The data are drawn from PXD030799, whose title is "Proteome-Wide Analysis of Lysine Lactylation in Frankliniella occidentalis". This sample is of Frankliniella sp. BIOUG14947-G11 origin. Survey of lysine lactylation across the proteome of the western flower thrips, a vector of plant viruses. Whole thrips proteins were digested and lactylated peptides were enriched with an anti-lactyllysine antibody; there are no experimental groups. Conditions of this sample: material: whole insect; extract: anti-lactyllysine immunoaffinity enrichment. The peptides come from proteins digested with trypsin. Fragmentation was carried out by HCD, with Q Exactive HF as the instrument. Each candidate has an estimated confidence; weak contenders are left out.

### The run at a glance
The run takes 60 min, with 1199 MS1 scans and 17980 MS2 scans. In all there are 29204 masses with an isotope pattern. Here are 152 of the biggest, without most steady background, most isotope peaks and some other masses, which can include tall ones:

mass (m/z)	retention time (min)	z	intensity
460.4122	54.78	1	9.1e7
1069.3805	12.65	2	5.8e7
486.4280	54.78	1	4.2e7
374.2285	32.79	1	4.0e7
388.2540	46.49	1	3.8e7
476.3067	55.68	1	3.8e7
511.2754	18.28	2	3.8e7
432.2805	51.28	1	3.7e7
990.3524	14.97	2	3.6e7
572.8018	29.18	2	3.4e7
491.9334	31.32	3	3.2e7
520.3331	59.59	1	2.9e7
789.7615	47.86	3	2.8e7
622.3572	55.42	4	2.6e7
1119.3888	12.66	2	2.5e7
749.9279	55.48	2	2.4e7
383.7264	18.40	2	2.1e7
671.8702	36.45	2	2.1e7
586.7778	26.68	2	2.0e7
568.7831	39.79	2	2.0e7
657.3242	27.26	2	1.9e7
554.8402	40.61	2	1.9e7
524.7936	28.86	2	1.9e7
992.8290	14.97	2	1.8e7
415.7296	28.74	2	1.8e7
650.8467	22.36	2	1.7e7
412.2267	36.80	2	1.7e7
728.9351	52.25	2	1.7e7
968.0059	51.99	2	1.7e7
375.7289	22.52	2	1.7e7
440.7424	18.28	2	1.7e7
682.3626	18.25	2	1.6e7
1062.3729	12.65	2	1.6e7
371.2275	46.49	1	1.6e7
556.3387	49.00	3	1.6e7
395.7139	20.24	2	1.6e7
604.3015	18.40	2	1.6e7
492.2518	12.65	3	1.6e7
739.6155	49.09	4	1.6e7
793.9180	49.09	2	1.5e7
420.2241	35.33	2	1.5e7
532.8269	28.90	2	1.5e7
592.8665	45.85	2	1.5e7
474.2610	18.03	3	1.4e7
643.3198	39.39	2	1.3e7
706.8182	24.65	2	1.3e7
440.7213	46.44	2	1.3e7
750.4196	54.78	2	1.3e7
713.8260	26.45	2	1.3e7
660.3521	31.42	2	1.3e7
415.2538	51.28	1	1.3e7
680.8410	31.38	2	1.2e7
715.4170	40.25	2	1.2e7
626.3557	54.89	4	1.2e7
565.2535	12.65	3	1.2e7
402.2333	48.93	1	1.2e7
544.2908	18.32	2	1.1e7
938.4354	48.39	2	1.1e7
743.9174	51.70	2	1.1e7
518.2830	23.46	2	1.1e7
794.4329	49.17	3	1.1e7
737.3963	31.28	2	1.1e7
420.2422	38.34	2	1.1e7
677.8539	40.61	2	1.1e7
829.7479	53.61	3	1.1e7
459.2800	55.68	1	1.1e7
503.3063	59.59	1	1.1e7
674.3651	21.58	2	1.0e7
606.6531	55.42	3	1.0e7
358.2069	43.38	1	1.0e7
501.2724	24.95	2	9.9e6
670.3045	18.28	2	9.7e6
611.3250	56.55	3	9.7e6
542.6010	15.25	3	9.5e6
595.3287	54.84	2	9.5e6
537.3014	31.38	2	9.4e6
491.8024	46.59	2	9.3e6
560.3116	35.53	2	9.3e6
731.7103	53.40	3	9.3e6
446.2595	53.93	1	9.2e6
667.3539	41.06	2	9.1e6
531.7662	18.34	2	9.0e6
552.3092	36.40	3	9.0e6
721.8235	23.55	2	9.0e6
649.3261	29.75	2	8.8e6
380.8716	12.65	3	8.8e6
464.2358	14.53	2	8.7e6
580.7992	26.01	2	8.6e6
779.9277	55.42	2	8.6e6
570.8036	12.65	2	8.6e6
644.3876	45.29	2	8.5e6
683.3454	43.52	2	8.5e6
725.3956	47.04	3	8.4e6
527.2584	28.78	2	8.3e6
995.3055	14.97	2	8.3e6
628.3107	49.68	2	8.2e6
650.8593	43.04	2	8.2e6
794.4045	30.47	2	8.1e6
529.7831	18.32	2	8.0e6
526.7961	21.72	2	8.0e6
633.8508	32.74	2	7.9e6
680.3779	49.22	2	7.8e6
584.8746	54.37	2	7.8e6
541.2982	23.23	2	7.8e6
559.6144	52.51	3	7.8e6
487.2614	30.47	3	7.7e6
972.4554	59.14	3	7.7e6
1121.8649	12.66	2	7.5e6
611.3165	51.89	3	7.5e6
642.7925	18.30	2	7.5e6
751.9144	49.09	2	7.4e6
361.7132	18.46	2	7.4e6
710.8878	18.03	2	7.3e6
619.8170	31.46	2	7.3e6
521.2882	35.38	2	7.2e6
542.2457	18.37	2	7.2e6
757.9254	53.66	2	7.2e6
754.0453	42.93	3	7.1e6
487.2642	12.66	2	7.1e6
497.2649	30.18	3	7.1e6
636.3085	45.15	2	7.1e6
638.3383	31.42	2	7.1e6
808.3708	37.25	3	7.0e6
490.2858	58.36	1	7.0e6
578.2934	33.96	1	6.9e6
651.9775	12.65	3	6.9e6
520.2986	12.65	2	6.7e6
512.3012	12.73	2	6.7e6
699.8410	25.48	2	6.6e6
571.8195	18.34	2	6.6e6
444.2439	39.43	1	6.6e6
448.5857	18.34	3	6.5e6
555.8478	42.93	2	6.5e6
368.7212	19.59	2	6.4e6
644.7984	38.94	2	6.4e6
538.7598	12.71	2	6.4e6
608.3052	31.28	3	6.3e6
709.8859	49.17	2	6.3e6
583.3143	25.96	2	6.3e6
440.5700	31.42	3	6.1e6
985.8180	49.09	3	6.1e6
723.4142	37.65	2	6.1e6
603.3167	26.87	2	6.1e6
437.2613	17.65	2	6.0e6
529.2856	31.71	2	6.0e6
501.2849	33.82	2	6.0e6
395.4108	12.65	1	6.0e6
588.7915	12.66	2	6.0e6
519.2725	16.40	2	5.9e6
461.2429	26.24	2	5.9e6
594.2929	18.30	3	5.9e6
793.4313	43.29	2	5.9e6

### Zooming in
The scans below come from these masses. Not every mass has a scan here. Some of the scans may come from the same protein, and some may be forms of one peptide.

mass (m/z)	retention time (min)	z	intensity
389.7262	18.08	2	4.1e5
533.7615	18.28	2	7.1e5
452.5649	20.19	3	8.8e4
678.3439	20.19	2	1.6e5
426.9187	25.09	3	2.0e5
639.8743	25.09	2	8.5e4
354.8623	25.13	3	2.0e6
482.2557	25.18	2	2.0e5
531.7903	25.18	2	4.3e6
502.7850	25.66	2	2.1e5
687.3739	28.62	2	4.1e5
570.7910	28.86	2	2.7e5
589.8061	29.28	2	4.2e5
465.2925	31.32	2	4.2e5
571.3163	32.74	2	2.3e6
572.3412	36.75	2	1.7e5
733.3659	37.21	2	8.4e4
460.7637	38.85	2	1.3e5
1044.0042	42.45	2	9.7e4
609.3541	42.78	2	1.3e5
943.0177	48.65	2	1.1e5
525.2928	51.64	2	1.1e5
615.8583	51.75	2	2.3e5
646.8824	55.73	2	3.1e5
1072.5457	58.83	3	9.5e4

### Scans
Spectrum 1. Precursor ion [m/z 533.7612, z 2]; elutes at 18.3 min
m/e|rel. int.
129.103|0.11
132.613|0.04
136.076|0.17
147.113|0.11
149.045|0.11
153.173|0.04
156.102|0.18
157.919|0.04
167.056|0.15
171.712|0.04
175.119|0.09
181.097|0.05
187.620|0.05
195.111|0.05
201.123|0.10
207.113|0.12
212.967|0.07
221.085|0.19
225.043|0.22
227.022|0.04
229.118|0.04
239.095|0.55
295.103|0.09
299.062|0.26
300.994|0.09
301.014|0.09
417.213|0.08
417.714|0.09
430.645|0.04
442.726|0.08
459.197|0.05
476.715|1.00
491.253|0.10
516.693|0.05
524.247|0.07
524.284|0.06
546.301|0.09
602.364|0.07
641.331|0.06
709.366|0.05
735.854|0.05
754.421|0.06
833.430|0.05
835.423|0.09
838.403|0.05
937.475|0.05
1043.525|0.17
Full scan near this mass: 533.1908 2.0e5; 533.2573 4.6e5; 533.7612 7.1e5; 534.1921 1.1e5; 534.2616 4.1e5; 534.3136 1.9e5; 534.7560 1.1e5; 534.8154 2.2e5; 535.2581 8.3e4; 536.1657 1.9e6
Call: EVEYGGGK(lac)R
Confidence: 0.40
Fragment ions: 136.076 immonium Y, 175.119 y1, 201.123 a2, 229.118 b2, 546.301 y5, 709.366 y6, 838.403 y7, 937.475 y8

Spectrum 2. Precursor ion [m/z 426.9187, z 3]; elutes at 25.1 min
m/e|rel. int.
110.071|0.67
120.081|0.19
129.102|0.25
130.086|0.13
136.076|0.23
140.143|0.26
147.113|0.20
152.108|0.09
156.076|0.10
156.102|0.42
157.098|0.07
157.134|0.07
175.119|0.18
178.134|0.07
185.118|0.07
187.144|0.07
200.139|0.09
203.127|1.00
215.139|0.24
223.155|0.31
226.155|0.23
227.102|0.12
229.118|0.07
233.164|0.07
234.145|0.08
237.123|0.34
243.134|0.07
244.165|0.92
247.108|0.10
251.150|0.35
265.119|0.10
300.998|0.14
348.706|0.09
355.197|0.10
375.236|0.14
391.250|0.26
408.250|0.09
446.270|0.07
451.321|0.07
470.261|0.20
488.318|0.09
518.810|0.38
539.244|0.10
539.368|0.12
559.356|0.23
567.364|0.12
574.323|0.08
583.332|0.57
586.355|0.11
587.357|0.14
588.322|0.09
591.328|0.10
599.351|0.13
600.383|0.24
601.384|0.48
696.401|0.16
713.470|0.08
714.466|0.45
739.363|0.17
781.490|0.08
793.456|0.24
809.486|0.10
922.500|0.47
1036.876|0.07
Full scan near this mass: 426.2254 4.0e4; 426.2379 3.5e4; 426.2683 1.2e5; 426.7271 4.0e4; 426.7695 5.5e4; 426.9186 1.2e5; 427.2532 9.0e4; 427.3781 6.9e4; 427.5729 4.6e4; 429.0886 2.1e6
Call: LEK(lac)RPIPEPK
Confidence: 0.90
Fragment ions: 129.102 y1-H2O, 130.086 y1-NH3, 147.113 y1, 215.139 a2, 226.155 y2-H2O, 243.134 b2, 244.165 y2, 348.706 b5++, 355.197 y3-H2O, 470.261 y4, 518.810 y8++, 567.364 int. K(lac)RPI, 574.323 y9-H2O++, 583.332 y9++, 599.351 b4, 696.401 b5, 781.490 a6, 809.486 b6

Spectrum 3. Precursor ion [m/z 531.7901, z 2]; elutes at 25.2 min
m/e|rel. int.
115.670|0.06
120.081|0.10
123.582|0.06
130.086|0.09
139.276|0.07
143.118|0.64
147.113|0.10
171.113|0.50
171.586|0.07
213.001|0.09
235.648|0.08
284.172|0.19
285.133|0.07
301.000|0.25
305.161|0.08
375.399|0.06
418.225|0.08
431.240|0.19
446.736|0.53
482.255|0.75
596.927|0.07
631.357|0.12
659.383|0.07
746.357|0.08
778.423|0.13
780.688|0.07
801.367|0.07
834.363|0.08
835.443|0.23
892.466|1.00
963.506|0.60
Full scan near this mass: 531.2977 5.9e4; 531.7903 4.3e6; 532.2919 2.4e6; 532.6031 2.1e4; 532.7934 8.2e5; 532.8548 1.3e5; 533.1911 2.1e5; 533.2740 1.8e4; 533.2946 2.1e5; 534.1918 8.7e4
Call: VAGGFK(lac)FHK
Confidence: 0.90
Fragment ions: 120.081 immonium F, 130.086 y1-NH3, 143.118 a2, 147.113 y1, 171.113 b2, 284.172 y2, 285.133 int. FH, 418.225 y6++, 431.240 y3, 446.736 y7++, 482.255 y8++, 631.357 y4, 778.423 y5, 835.443 y6, 892.466 y7, 963.506 y8

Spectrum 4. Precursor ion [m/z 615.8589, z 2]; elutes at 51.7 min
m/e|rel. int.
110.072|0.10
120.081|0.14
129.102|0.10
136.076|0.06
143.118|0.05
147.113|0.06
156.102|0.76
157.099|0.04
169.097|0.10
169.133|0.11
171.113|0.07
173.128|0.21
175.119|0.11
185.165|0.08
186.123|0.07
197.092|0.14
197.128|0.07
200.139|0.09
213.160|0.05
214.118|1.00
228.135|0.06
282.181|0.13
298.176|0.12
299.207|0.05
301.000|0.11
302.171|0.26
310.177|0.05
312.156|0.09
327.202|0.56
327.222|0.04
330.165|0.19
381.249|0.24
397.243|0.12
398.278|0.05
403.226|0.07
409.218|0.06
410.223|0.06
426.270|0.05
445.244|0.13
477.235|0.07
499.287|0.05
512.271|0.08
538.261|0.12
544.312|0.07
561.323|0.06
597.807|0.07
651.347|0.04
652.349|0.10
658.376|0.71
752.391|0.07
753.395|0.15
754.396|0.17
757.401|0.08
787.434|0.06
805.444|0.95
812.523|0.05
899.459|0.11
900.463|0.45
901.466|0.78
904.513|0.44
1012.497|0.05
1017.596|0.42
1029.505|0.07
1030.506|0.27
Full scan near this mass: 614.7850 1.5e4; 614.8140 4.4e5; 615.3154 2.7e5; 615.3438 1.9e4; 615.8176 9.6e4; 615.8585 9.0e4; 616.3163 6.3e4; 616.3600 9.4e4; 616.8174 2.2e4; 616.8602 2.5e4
Call: VNLVFPK(lac)VDK
Confidence: 0.85
Fragment ions: 120.081 immonium F, 129.102 y1-H2O, 147.113 y1, 185.165 int. LV-CO, 186.123 a2, 197.092 b2-NH3, 200.139 int. NL-CO, 213.160 int. LV, 214.118 b2, 228.135 int. NL, 298.176 int. PK(lac), 299.207 a3, 310.177 b3-NH3, 327.202 b3, 397.243 int. PK(lac)V, 398.278 a4, 403.226 y6++, 426.270 b4, 445.244 int. FPK(lac), 512.271 int. PK(lac)VD, 544.312 int. VFPK(lac), 561.323 y4, 658.376 y5, 787.434 y6-H2O, 805.444 y6, 904.513 y7, 1017.596 y8

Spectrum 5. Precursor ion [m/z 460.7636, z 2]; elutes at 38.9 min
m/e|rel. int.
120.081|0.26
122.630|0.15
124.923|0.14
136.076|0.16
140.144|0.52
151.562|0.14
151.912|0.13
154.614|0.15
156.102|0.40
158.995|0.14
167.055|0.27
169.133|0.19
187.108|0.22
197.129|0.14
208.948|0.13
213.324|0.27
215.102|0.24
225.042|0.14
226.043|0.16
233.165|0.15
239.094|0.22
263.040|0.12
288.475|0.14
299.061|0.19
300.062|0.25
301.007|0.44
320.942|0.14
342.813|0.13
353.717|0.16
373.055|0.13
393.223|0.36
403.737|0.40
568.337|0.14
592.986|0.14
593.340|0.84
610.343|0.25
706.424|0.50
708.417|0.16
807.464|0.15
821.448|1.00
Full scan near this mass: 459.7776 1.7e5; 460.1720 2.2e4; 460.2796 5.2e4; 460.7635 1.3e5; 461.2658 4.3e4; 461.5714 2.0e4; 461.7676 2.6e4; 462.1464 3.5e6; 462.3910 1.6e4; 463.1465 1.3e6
Call: VDIK(lac)FAR
Confidence: 0.90
Fragment ions: 120.081 immonium F, 187.108 a2, 215.102 b2, 353.717 y5++, 393.223 y3, 593.340 y4, 706.424 y5, 821.448 y6

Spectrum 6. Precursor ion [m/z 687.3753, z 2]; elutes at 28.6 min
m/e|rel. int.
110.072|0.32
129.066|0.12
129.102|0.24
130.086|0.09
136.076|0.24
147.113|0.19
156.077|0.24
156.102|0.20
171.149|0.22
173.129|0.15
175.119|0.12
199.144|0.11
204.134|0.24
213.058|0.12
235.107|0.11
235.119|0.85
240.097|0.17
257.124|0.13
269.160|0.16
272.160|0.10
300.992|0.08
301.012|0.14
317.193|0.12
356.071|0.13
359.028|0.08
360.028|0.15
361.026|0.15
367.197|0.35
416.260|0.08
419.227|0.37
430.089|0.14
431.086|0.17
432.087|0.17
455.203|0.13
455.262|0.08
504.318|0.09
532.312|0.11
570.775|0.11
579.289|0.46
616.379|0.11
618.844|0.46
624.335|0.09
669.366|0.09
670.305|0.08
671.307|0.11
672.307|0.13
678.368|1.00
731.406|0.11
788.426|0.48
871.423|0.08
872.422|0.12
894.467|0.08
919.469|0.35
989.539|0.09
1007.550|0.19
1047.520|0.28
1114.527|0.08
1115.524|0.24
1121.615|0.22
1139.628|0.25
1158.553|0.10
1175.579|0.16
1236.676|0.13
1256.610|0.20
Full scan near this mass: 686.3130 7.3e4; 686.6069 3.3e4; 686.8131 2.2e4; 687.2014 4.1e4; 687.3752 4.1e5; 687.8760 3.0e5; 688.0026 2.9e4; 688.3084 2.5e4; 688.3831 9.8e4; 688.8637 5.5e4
Call: HPTK(lac)TLSGIYGK
Confidence: 0.85
Fragment ions: 110.072 immonium H, 129.102 y1-H2O, 130.086 y1-NH3, 136.076 immonium Y, 147.113 y1, 204.134 y2, 235.119 b2, 367.197 y3, 419.227 b7++, 618.844 y11++, 624.335 y6, 678.368 precursor-H2O++, 894.467 b8, 989.539 b9-H2O, 1007.550 b9, 1121.615 y10-H2O, 1139.628 y10, 1236.676 y11

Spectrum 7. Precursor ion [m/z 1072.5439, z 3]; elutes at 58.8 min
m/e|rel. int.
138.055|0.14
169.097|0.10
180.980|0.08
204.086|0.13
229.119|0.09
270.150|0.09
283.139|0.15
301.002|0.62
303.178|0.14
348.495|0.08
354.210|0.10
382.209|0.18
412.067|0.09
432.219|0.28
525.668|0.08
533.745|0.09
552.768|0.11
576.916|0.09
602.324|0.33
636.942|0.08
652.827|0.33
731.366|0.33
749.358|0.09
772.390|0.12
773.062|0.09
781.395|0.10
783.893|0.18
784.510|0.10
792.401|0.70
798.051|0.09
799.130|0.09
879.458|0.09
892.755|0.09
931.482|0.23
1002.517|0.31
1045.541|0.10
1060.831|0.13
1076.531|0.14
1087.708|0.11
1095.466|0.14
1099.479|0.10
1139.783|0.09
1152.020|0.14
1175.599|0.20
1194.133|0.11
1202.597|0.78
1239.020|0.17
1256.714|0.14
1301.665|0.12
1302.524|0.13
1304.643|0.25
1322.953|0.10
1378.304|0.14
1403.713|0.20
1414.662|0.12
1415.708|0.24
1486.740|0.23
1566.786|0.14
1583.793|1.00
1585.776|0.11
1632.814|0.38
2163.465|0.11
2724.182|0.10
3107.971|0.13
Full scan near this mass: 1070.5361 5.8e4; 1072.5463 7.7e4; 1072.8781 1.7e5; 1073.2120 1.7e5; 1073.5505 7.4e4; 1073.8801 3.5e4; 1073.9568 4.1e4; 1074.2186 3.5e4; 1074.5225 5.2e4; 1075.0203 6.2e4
Call: LSPADQHLDVVEVTGAPANVEAAK(lac)EGIEQR
Confidence: 0.90
Fragment ions: 169.097 int. PA, 229.119 int. LD, 283.139 int. PAN, 303.178 y2, 382.209 int. PANV, 432.219 y3, 602.324 y5, 652.827 b12++, 731.366 y6, 749.358 b7, 772.390 b15-H2O++, 781.395 b15++, 783.893 y14-NH3++, 792.401 y14++, 931.482 y7, 1002.517 y8, 1076.531 b10, 1175.599 b11, 1202.597 y10, 1301.665 y11, 1304.643 b12, 1403.713 b13, 1415.708 y12, 1486.740 y13, 1583.793 y14, 1632.814 b16

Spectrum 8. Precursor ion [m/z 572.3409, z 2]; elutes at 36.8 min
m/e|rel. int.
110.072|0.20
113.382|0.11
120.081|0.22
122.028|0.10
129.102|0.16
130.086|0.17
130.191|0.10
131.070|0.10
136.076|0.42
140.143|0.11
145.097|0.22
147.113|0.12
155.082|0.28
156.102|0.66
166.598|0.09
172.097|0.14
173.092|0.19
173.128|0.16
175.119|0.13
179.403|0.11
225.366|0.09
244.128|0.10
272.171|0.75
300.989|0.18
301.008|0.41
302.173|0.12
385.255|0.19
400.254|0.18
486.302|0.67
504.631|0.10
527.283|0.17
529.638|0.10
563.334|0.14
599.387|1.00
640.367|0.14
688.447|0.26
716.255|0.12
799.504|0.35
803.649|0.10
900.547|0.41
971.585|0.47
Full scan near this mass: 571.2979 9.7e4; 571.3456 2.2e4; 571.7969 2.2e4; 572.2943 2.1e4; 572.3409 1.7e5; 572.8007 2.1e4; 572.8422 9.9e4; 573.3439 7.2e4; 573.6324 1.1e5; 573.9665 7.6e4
Call: ATATK(lac)ITIPR
Confidence: 0.90
Fragment ions: 145.097 a2, 155.082 b2-H2O, 173.092 b2, 175.119 y1, 244.128 b3, 272.171 y2, 302.173 int. TK(lac), 385.255 y3, 400.254 y6++, 486.302 y4, 527.283 b5-H2O, 563.334 precursor-H2O++, 599.387 y5, 640.367 b6-H2O, 799.504 y6, 900.547 y7, 971.585 y8

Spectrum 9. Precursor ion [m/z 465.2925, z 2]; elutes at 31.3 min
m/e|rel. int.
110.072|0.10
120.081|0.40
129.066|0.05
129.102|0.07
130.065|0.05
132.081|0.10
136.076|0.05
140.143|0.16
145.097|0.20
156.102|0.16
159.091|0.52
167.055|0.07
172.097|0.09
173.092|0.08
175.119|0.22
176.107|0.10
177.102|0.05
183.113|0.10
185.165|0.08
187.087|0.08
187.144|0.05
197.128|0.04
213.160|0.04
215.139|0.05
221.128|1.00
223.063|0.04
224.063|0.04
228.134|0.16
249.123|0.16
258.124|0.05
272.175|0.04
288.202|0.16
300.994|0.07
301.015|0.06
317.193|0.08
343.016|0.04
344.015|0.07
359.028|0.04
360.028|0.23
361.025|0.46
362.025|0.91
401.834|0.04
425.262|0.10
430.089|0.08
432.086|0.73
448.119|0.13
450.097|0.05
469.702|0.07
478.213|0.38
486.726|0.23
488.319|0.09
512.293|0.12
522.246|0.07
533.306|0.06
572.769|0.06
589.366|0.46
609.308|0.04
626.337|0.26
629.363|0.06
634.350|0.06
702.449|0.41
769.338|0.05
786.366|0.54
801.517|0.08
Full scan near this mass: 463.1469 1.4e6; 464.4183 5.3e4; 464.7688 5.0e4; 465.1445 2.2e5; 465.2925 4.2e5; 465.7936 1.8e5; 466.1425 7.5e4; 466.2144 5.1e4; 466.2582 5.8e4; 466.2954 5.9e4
Call: GAVITK(lac)IR
Confidence: 0.90
Fragment ions: 129.066 b2, 175.119 y1, 228.134 b3, 288.202 y2, 488.319 y3, 589.366 y4, 702.449 y5, 801.517 y6

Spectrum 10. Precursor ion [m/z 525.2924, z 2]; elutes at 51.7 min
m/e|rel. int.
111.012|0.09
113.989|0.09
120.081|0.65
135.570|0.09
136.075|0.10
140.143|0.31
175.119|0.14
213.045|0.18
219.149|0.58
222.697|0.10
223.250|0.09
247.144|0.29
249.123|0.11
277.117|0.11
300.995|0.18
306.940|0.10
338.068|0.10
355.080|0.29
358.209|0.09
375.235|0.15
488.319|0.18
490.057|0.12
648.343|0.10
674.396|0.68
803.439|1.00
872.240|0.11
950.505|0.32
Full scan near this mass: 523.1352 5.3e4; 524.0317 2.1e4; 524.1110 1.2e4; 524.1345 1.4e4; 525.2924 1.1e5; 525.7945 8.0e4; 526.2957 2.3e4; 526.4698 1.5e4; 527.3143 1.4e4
Call: VFEWIK(lac)R
Confidence: 0.90
Fragment ions: 120.081 immonium F, 175.119 y1, 219.149 a2, 247.144 b2, 249.123 int. FE-CO, 277.117 int. FE, 358.209 y2-NH3, 375.235 y2, 488.319 y3, 674.396 y4, 803.439 y5, 950.505 y6

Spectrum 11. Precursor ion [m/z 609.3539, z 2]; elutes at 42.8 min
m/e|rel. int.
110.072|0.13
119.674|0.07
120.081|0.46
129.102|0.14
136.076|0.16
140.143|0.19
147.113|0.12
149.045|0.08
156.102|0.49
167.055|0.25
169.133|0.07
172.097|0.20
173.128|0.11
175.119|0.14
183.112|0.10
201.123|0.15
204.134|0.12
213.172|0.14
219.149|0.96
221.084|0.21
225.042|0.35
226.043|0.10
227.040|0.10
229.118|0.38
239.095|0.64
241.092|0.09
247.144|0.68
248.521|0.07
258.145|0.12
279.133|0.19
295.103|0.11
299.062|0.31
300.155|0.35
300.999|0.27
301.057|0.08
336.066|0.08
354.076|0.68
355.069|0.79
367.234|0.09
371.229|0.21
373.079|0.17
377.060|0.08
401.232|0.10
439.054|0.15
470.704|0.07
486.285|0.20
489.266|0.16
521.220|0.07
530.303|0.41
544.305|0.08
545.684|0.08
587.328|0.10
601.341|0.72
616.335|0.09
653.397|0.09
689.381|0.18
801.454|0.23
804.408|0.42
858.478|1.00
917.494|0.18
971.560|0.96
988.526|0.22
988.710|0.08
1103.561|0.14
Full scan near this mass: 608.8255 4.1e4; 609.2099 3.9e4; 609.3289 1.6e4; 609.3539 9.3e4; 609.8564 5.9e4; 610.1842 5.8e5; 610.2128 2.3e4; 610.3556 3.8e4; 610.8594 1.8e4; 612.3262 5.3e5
Call: FVIGK(lac)AGANIR
Confidence: 0.90
Fragment ions: 120.081 immonium F, 175.119 y1, 219.149 a2, 247.144 b2, 371.229 int. IGK(lac), 401.232 y7++, 486.285 y9++, 530.303 y5, 601.341 y6, 801.454 y7, 858.478 y8, 971.560 y9

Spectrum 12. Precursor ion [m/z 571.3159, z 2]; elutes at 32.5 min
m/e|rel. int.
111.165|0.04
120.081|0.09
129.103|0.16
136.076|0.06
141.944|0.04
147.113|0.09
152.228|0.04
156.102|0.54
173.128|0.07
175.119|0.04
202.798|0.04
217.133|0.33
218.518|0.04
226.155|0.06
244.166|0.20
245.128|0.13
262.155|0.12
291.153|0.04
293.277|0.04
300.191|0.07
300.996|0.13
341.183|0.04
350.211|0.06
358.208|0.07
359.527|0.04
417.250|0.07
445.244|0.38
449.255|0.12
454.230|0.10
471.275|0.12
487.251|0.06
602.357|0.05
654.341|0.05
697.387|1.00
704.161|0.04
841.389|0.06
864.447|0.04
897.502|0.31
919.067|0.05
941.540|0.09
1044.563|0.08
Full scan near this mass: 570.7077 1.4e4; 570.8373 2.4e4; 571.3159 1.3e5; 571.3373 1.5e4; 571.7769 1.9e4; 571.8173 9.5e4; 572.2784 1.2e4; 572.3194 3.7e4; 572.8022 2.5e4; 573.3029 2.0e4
Call: PFK(lac)PIENPK
Confidence: 0.90
Fragment ions: 120.081 immonium F, 129.103 y1-H2O, 147.113 y1, 217.133 a2, 226.155 y2-H2O, 244.166 y2, 245.128 b2, 341.183 y3-NH3, 358.208 y3, 417.250 a3, 445.244 b3, 449.255 y7++, 454.230 int. PIEN, 487.251 y4, 697.387 y6, 897.502 y7, 1044.563 y8

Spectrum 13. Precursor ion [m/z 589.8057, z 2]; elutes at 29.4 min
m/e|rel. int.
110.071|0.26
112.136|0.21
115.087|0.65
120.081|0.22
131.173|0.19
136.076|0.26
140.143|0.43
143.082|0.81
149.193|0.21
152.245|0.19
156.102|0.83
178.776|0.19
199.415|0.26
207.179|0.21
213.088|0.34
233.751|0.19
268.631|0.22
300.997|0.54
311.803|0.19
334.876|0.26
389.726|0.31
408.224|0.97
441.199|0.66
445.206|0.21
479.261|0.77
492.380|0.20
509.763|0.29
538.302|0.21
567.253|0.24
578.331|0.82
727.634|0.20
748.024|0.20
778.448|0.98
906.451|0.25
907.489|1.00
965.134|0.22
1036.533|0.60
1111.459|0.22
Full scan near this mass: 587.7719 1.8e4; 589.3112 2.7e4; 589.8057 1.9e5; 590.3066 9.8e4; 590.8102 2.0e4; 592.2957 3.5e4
Call: AAEEK(lac)VAGGFK
Confidence: 0.90
Fragment ions: 115.087 a2, 120.081 immonium F, 143.082 b2, 389.726 y7++, 408.224 y4, 479.261 y5, 509.763 y9-H2O++, 578.331 y6, 778.448 y7, 907.489 y8, 1036.533 y9

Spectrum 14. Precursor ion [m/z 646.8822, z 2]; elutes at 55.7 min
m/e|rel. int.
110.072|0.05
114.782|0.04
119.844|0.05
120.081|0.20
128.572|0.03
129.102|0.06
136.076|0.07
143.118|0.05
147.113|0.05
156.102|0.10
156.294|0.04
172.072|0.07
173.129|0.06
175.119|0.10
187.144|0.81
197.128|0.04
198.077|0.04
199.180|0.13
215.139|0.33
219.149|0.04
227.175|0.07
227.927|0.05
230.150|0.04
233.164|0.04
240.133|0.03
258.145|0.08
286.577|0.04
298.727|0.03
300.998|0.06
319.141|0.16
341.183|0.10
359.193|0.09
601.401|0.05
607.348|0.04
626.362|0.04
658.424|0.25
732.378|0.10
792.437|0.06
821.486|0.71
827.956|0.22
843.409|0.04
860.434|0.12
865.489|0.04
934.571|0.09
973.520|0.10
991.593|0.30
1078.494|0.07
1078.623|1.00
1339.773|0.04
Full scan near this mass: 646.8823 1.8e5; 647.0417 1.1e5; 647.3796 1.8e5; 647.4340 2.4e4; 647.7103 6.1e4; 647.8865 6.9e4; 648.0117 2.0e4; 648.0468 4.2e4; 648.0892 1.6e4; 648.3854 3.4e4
Call: TLSGIYGK(lac)ILR
Confidence: 0.90
Fragment ions: 136.076 immonium Y, 175.119 y1, 187.144 a2, 197.128 b2-H2O, 199.180 int. IL-CO, 215.139 b2, 227.175 int. IL, 230.150 int. GK(lac)-CO, 258.145 int. GK(lac), 341.183 b4-H2O, 359.193 b4, 601.401 y4, 658.424 y5, 821.486 y6, 934.571 y7, 991.593 y8, 1078.623 y9

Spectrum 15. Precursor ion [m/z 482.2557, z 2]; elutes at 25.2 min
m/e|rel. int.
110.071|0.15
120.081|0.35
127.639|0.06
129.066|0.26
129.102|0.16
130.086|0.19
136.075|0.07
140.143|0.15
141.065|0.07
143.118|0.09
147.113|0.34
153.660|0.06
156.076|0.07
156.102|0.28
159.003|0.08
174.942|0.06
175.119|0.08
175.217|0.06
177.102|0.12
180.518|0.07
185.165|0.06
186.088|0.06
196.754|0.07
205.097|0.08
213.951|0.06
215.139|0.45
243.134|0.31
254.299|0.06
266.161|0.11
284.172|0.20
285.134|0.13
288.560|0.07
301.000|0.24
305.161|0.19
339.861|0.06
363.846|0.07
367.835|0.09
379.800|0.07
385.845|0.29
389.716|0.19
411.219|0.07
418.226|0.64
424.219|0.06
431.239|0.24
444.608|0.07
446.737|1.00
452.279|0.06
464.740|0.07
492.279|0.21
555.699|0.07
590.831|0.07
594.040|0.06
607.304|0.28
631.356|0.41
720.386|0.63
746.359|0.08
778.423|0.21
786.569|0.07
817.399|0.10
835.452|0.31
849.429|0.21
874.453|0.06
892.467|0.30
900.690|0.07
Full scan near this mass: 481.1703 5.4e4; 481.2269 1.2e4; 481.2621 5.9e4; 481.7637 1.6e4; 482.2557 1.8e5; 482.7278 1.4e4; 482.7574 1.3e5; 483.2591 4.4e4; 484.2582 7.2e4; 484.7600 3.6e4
Compared with scan 3, this peptide measures about 99.07 Da lighter. The two peak together, so the shorter may have broken off the longer in the ion source. Recurring here: scan 3's y2, y3, y4, y5, y6, y6++, y7 and y7++.
Call: AGGFK(lac)FHK
Confidence: 0.90
Fragment ions: 110.071 immonium H, 120.081 immonium F, 129.066 b2, 129.102 y1-H2O, 130.086 y1-NH3, 147.113 y1, 177.102 int. GF-CO, 186.088 b3, 205.097 int. GF, 266.161 y2-H2O, 284.172 y2, 285.134 int. FH, 389.716 y5++, 418.226 y6++, 431.239 y3, 446.737 y7++, 631.356 y4, 778.423 y5, 817.399 b7, 835.452 y6, 892.467 y7

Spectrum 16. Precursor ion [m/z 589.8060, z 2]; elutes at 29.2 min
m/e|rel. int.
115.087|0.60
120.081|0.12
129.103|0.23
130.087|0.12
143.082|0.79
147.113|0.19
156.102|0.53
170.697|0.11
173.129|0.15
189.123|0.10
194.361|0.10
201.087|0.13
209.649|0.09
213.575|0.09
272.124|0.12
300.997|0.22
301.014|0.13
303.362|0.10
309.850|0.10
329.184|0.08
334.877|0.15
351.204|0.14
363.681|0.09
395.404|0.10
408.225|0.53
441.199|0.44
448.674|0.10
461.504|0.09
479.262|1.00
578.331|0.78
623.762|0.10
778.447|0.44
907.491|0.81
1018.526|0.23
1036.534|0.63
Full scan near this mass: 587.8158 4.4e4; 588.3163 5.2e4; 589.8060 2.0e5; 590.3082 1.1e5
The same precursor as scan 13 and at about the same time. Recurring here: that scan's b2, y4, y5, y6, y7, y8 and y9.
Call: AAEEK(lac)VAGGFK
Confidence: 0.90
Fragment ions: 115.087 a2, 120.081 immonium F, 129.103 y1-H2O, 130.087 y1-NH3, 143.082 b2, 147.113 y1, 201.087 int. AE, 272.124 b3, 351.204 y3, 408.225 y4, 479.262 y5, 578.331 y6, 778.447 y7, 907.491 y8, 1018.526 y9-H2O, 1036.534 y9

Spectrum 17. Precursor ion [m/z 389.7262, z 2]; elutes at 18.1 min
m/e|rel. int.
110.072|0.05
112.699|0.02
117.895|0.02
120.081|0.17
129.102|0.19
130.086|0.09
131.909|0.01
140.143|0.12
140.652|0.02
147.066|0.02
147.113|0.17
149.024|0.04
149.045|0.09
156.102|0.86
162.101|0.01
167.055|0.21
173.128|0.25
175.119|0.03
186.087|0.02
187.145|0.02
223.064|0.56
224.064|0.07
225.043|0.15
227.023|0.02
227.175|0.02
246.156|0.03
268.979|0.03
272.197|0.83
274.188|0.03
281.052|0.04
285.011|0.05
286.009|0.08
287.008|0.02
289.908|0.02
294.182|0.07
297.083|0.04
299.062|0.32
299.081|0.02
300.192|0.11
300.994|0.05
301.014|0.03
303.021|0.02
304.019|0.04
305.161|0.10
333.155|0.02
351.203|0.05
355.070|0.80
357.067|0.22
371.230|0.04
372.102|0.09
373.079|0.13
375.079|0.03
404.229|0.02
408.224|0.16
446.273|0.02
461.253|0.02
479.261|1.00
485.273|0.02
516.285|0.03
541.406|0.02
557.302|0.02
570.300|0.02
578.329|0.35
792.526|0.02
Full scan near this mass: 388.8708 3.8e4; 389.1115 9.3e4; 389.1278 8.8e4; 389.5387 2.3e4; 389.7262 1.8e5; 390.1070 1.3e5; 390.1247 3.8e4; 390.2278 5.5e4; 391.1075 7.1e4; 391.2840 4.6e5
Relative to scan 13, this peptide measures about 400.16 Da lighter. Shared peaks include that scan's y4, y5 and y6.
Call: K(lac)VAGGFK
Confidence: 0.90
Fragment ions: 120.081 immonium F, 129.102 y1-H2O, 130.086 y1-NH3, 147.113 y1, 173.128 a1, 186.087 int. AGG, 272.197 a2, 294.182 y2, 300.192 b2, 333.155 int. AGGF, 351.203 y3, 371.230 b3, 408.224 y4, 479.261 y5, 485.273 b5, 578.329 y6

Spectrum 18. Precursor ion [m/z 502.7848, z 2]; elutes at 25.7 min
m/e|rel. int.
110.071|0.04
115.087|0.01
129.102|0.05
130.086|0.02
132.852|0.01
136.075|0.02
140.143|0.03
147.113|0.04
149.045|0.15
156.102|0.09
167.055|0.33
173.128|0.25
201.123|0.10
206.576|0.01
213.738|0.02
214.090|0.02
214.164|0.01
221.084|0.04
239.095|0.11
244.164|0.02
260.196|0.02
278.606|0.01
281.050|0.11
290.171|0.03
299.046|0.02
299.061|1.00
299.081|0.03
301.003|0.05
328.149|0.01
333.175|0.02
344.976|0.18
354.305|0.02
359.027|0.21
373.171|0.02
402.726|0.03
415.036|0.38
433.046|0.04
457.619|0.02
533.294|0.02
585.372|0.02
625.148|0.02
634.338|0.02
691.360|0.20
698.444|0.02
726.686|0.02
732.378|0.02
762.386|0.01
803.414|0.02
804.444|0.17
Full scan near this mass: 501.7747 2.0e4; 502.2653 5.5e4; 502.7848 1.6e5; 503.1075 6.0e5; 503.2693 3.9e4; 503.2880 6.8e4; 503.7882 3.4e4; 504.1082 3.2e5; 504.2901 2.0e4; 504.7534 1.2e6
Call: SLIGTK(lac)GEK
Confidence: 0.90
Fragment ions: 129.102 y1-H2O, 130.086 y1-NH3, 147.113 y1, 173.128 a2, 201.123 b2, 333.175 y3, 402.726 y7++, 533.294 y4, 634.338 y5, 691.360 y6, 804.444 y7

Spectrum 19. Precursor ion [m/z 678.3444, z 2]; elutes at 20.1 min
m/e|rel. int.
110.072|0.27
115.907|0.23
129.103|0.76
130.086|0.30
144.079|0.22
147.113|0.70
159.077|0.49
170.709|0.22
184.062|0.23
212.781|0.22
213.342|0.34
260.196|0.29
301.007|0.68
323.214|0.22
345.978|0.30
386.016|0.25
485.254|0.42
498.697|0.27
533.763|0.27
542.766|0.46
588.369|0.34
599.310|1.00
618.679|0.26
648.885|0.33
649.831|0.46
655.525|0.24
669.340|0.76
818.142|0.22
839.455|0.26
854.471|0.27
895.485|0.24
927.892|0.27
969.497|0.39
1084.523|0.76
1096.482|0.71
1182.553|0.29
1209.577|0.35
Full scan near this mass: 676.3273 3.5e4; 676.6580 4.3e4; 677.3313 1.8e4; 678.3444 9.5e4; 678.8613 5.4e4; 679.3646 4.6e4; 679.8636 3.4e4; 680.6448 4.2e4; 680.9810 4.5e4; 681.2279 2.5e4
Call: GTIDDHEK(lac)QIK
Confidence: 0.90
Fragment ions: 110.072 immonium H, 129.103 y1-H2O, 130.086 y1-NH3, 147.113 y1, 159.077 b2, 260.196 y2, 485.254 y7++, 533.763 y8-H2O++, 542.766 y8++, 588.369 y4, 599.310 y9++, 649.831 y10++, 669.340 precursor-H2O++, 854.471 y6, 969.497 y7, 1084.523 y8, 1096.482 b9, 1209.577 b10

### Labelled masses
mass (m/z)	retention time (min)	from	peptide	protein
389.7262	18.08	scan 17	K(lac)VAGGFK	Cysteine-rich protein 1 (A0AAE1LN29)
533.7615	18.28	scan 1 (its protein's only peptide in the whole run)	EVEYGGGK(lac)R (only a guess)	Uncharacterized protein LOC113218435 (A0A6J1TMS2), if the peptide is right (rests on one peptide)
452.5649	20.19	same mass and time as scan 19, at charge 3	GTIDDHEK(lac)QIK	Sorbitol dehydrogenase (A0A6J1T8Q8)
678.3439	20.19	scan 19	GTIDDHEK(lac)QIK	Sorbitol dehydrogenase (A0A6J1T8Q8)
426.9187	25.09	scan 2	LEK(lac)RPIPEPK	Sorbitol dehydrogenase (A0A6J1T8Q8)
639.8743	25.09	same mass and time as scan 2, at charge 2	LEK(lac)RPIPEPK	Sorbitol dehydrogenase (A0A6J1T8Q8)
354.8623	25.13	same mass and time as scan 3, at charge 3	VAGGFK(lac)FHK	Cysteine-rich protein 1 (A0AAE1LN29)
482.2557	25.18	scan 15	AGGFK(lac)FHK	Cysteine-rich protein 1 (A0AAE1LN29)
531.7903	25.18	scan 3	VAGGFK(lac)FHK	Cysteine-rich protein 1 (A0AAE1LN29)
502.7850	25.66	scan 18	SLIGTK(lac)GEK	Vigilin (A0A6J1RST5)
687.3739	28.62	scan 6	HPTK(lac)TLSGIYGK	NADH dehydrogenase [ubiquinone] 1 alpha subcomplex subunit 5 (A0A6J1SPZ0)
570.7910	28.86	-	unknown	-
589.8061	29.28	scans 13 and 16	AAEEK(lac)VAGGFK	Cysteine-rich protein 1 (A0AAE1LN29)
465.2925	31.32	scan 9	GAVITK(lac)IR	Vigilin (A0A6J1RST5)
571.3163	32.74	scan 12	PFK(lac)PIENPK	Cysteine-rich protein 1 (A0AAE1LN29)
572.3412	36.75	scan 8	ATATK(lac)ITIPR	Vigilin (A0A6J1RST5)
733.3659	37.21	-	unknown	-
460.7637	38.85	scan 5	VDIK(lac)FAR	Vigilin (A0A6J1RST5)
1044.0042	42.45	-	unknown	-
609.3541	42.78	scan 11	FVIGK(lac)AGANIR	Vigilin (A0A6J1RST5)
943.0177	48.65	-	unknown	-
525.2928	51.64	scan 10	VFEWIK(lac)R	Phosphoserine aminotransferase (A0A9C6X0L2)
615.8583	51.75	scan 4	VNLVFPK(lac)VDK	Phosphoserine aminotransferase (A0A9C6X0L2)
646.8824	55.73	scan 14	TLSGIYGK(lac)ILR	NADH dehydrogenase [ubiquinone] 1 alpha subcomplex subunit 5 (A0A6J1SPZ0)
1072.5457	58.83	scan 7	LSPADQHLDVVEVTGAPANVEAAK(lac)EGIEQR	Vigilin (A0A6J1RST5)

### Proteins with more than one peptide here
- Scans 2 and 19: 2 peptides of Sorbitol dehydrogenase (LOC113212533, A0A6J1T8Q8, Frankliniella occidentalis). These scans cover residues 20-29 and 225-235 of its 353 residues.
- Scans 3, 12, 13, 15, 16 and 17: 5 peptides of Cysteine-rich protein 1 (KUF71_013667, A0AAE1LN29, Frankliniella fusca). These scans cover residues 2-10 and 20-33 of its 547 residues.
- Scans 4 and 10: 2 peptides of Phosphoserine aminotransferase (LOC113205340, A0A9C6X0L2, Frankliniella occidentalis). These scans cover residues 118-127 and 251-257 of its 368 residues.
- Scans 5, 7, 8, 9, 11 and 18: 6 peptides of Vigilin (LOC113201772, A0A6J1RST5, Frankliniella occidentalis). These scans cover residues 164-173, 502-510, 576-586, 979-1008, 1043-1050 and 1128-1134 of its 1257 residues.
- Scans 6 and 14: 2 peptides of NADH dehydrogenase [ubiquinone] 1 alpha subcomplex subunit 5 (LOC113209525, A0A6J1SPZ0, Frankliniella occidentalis). These scans cover residues 20-34 of its 120 residues.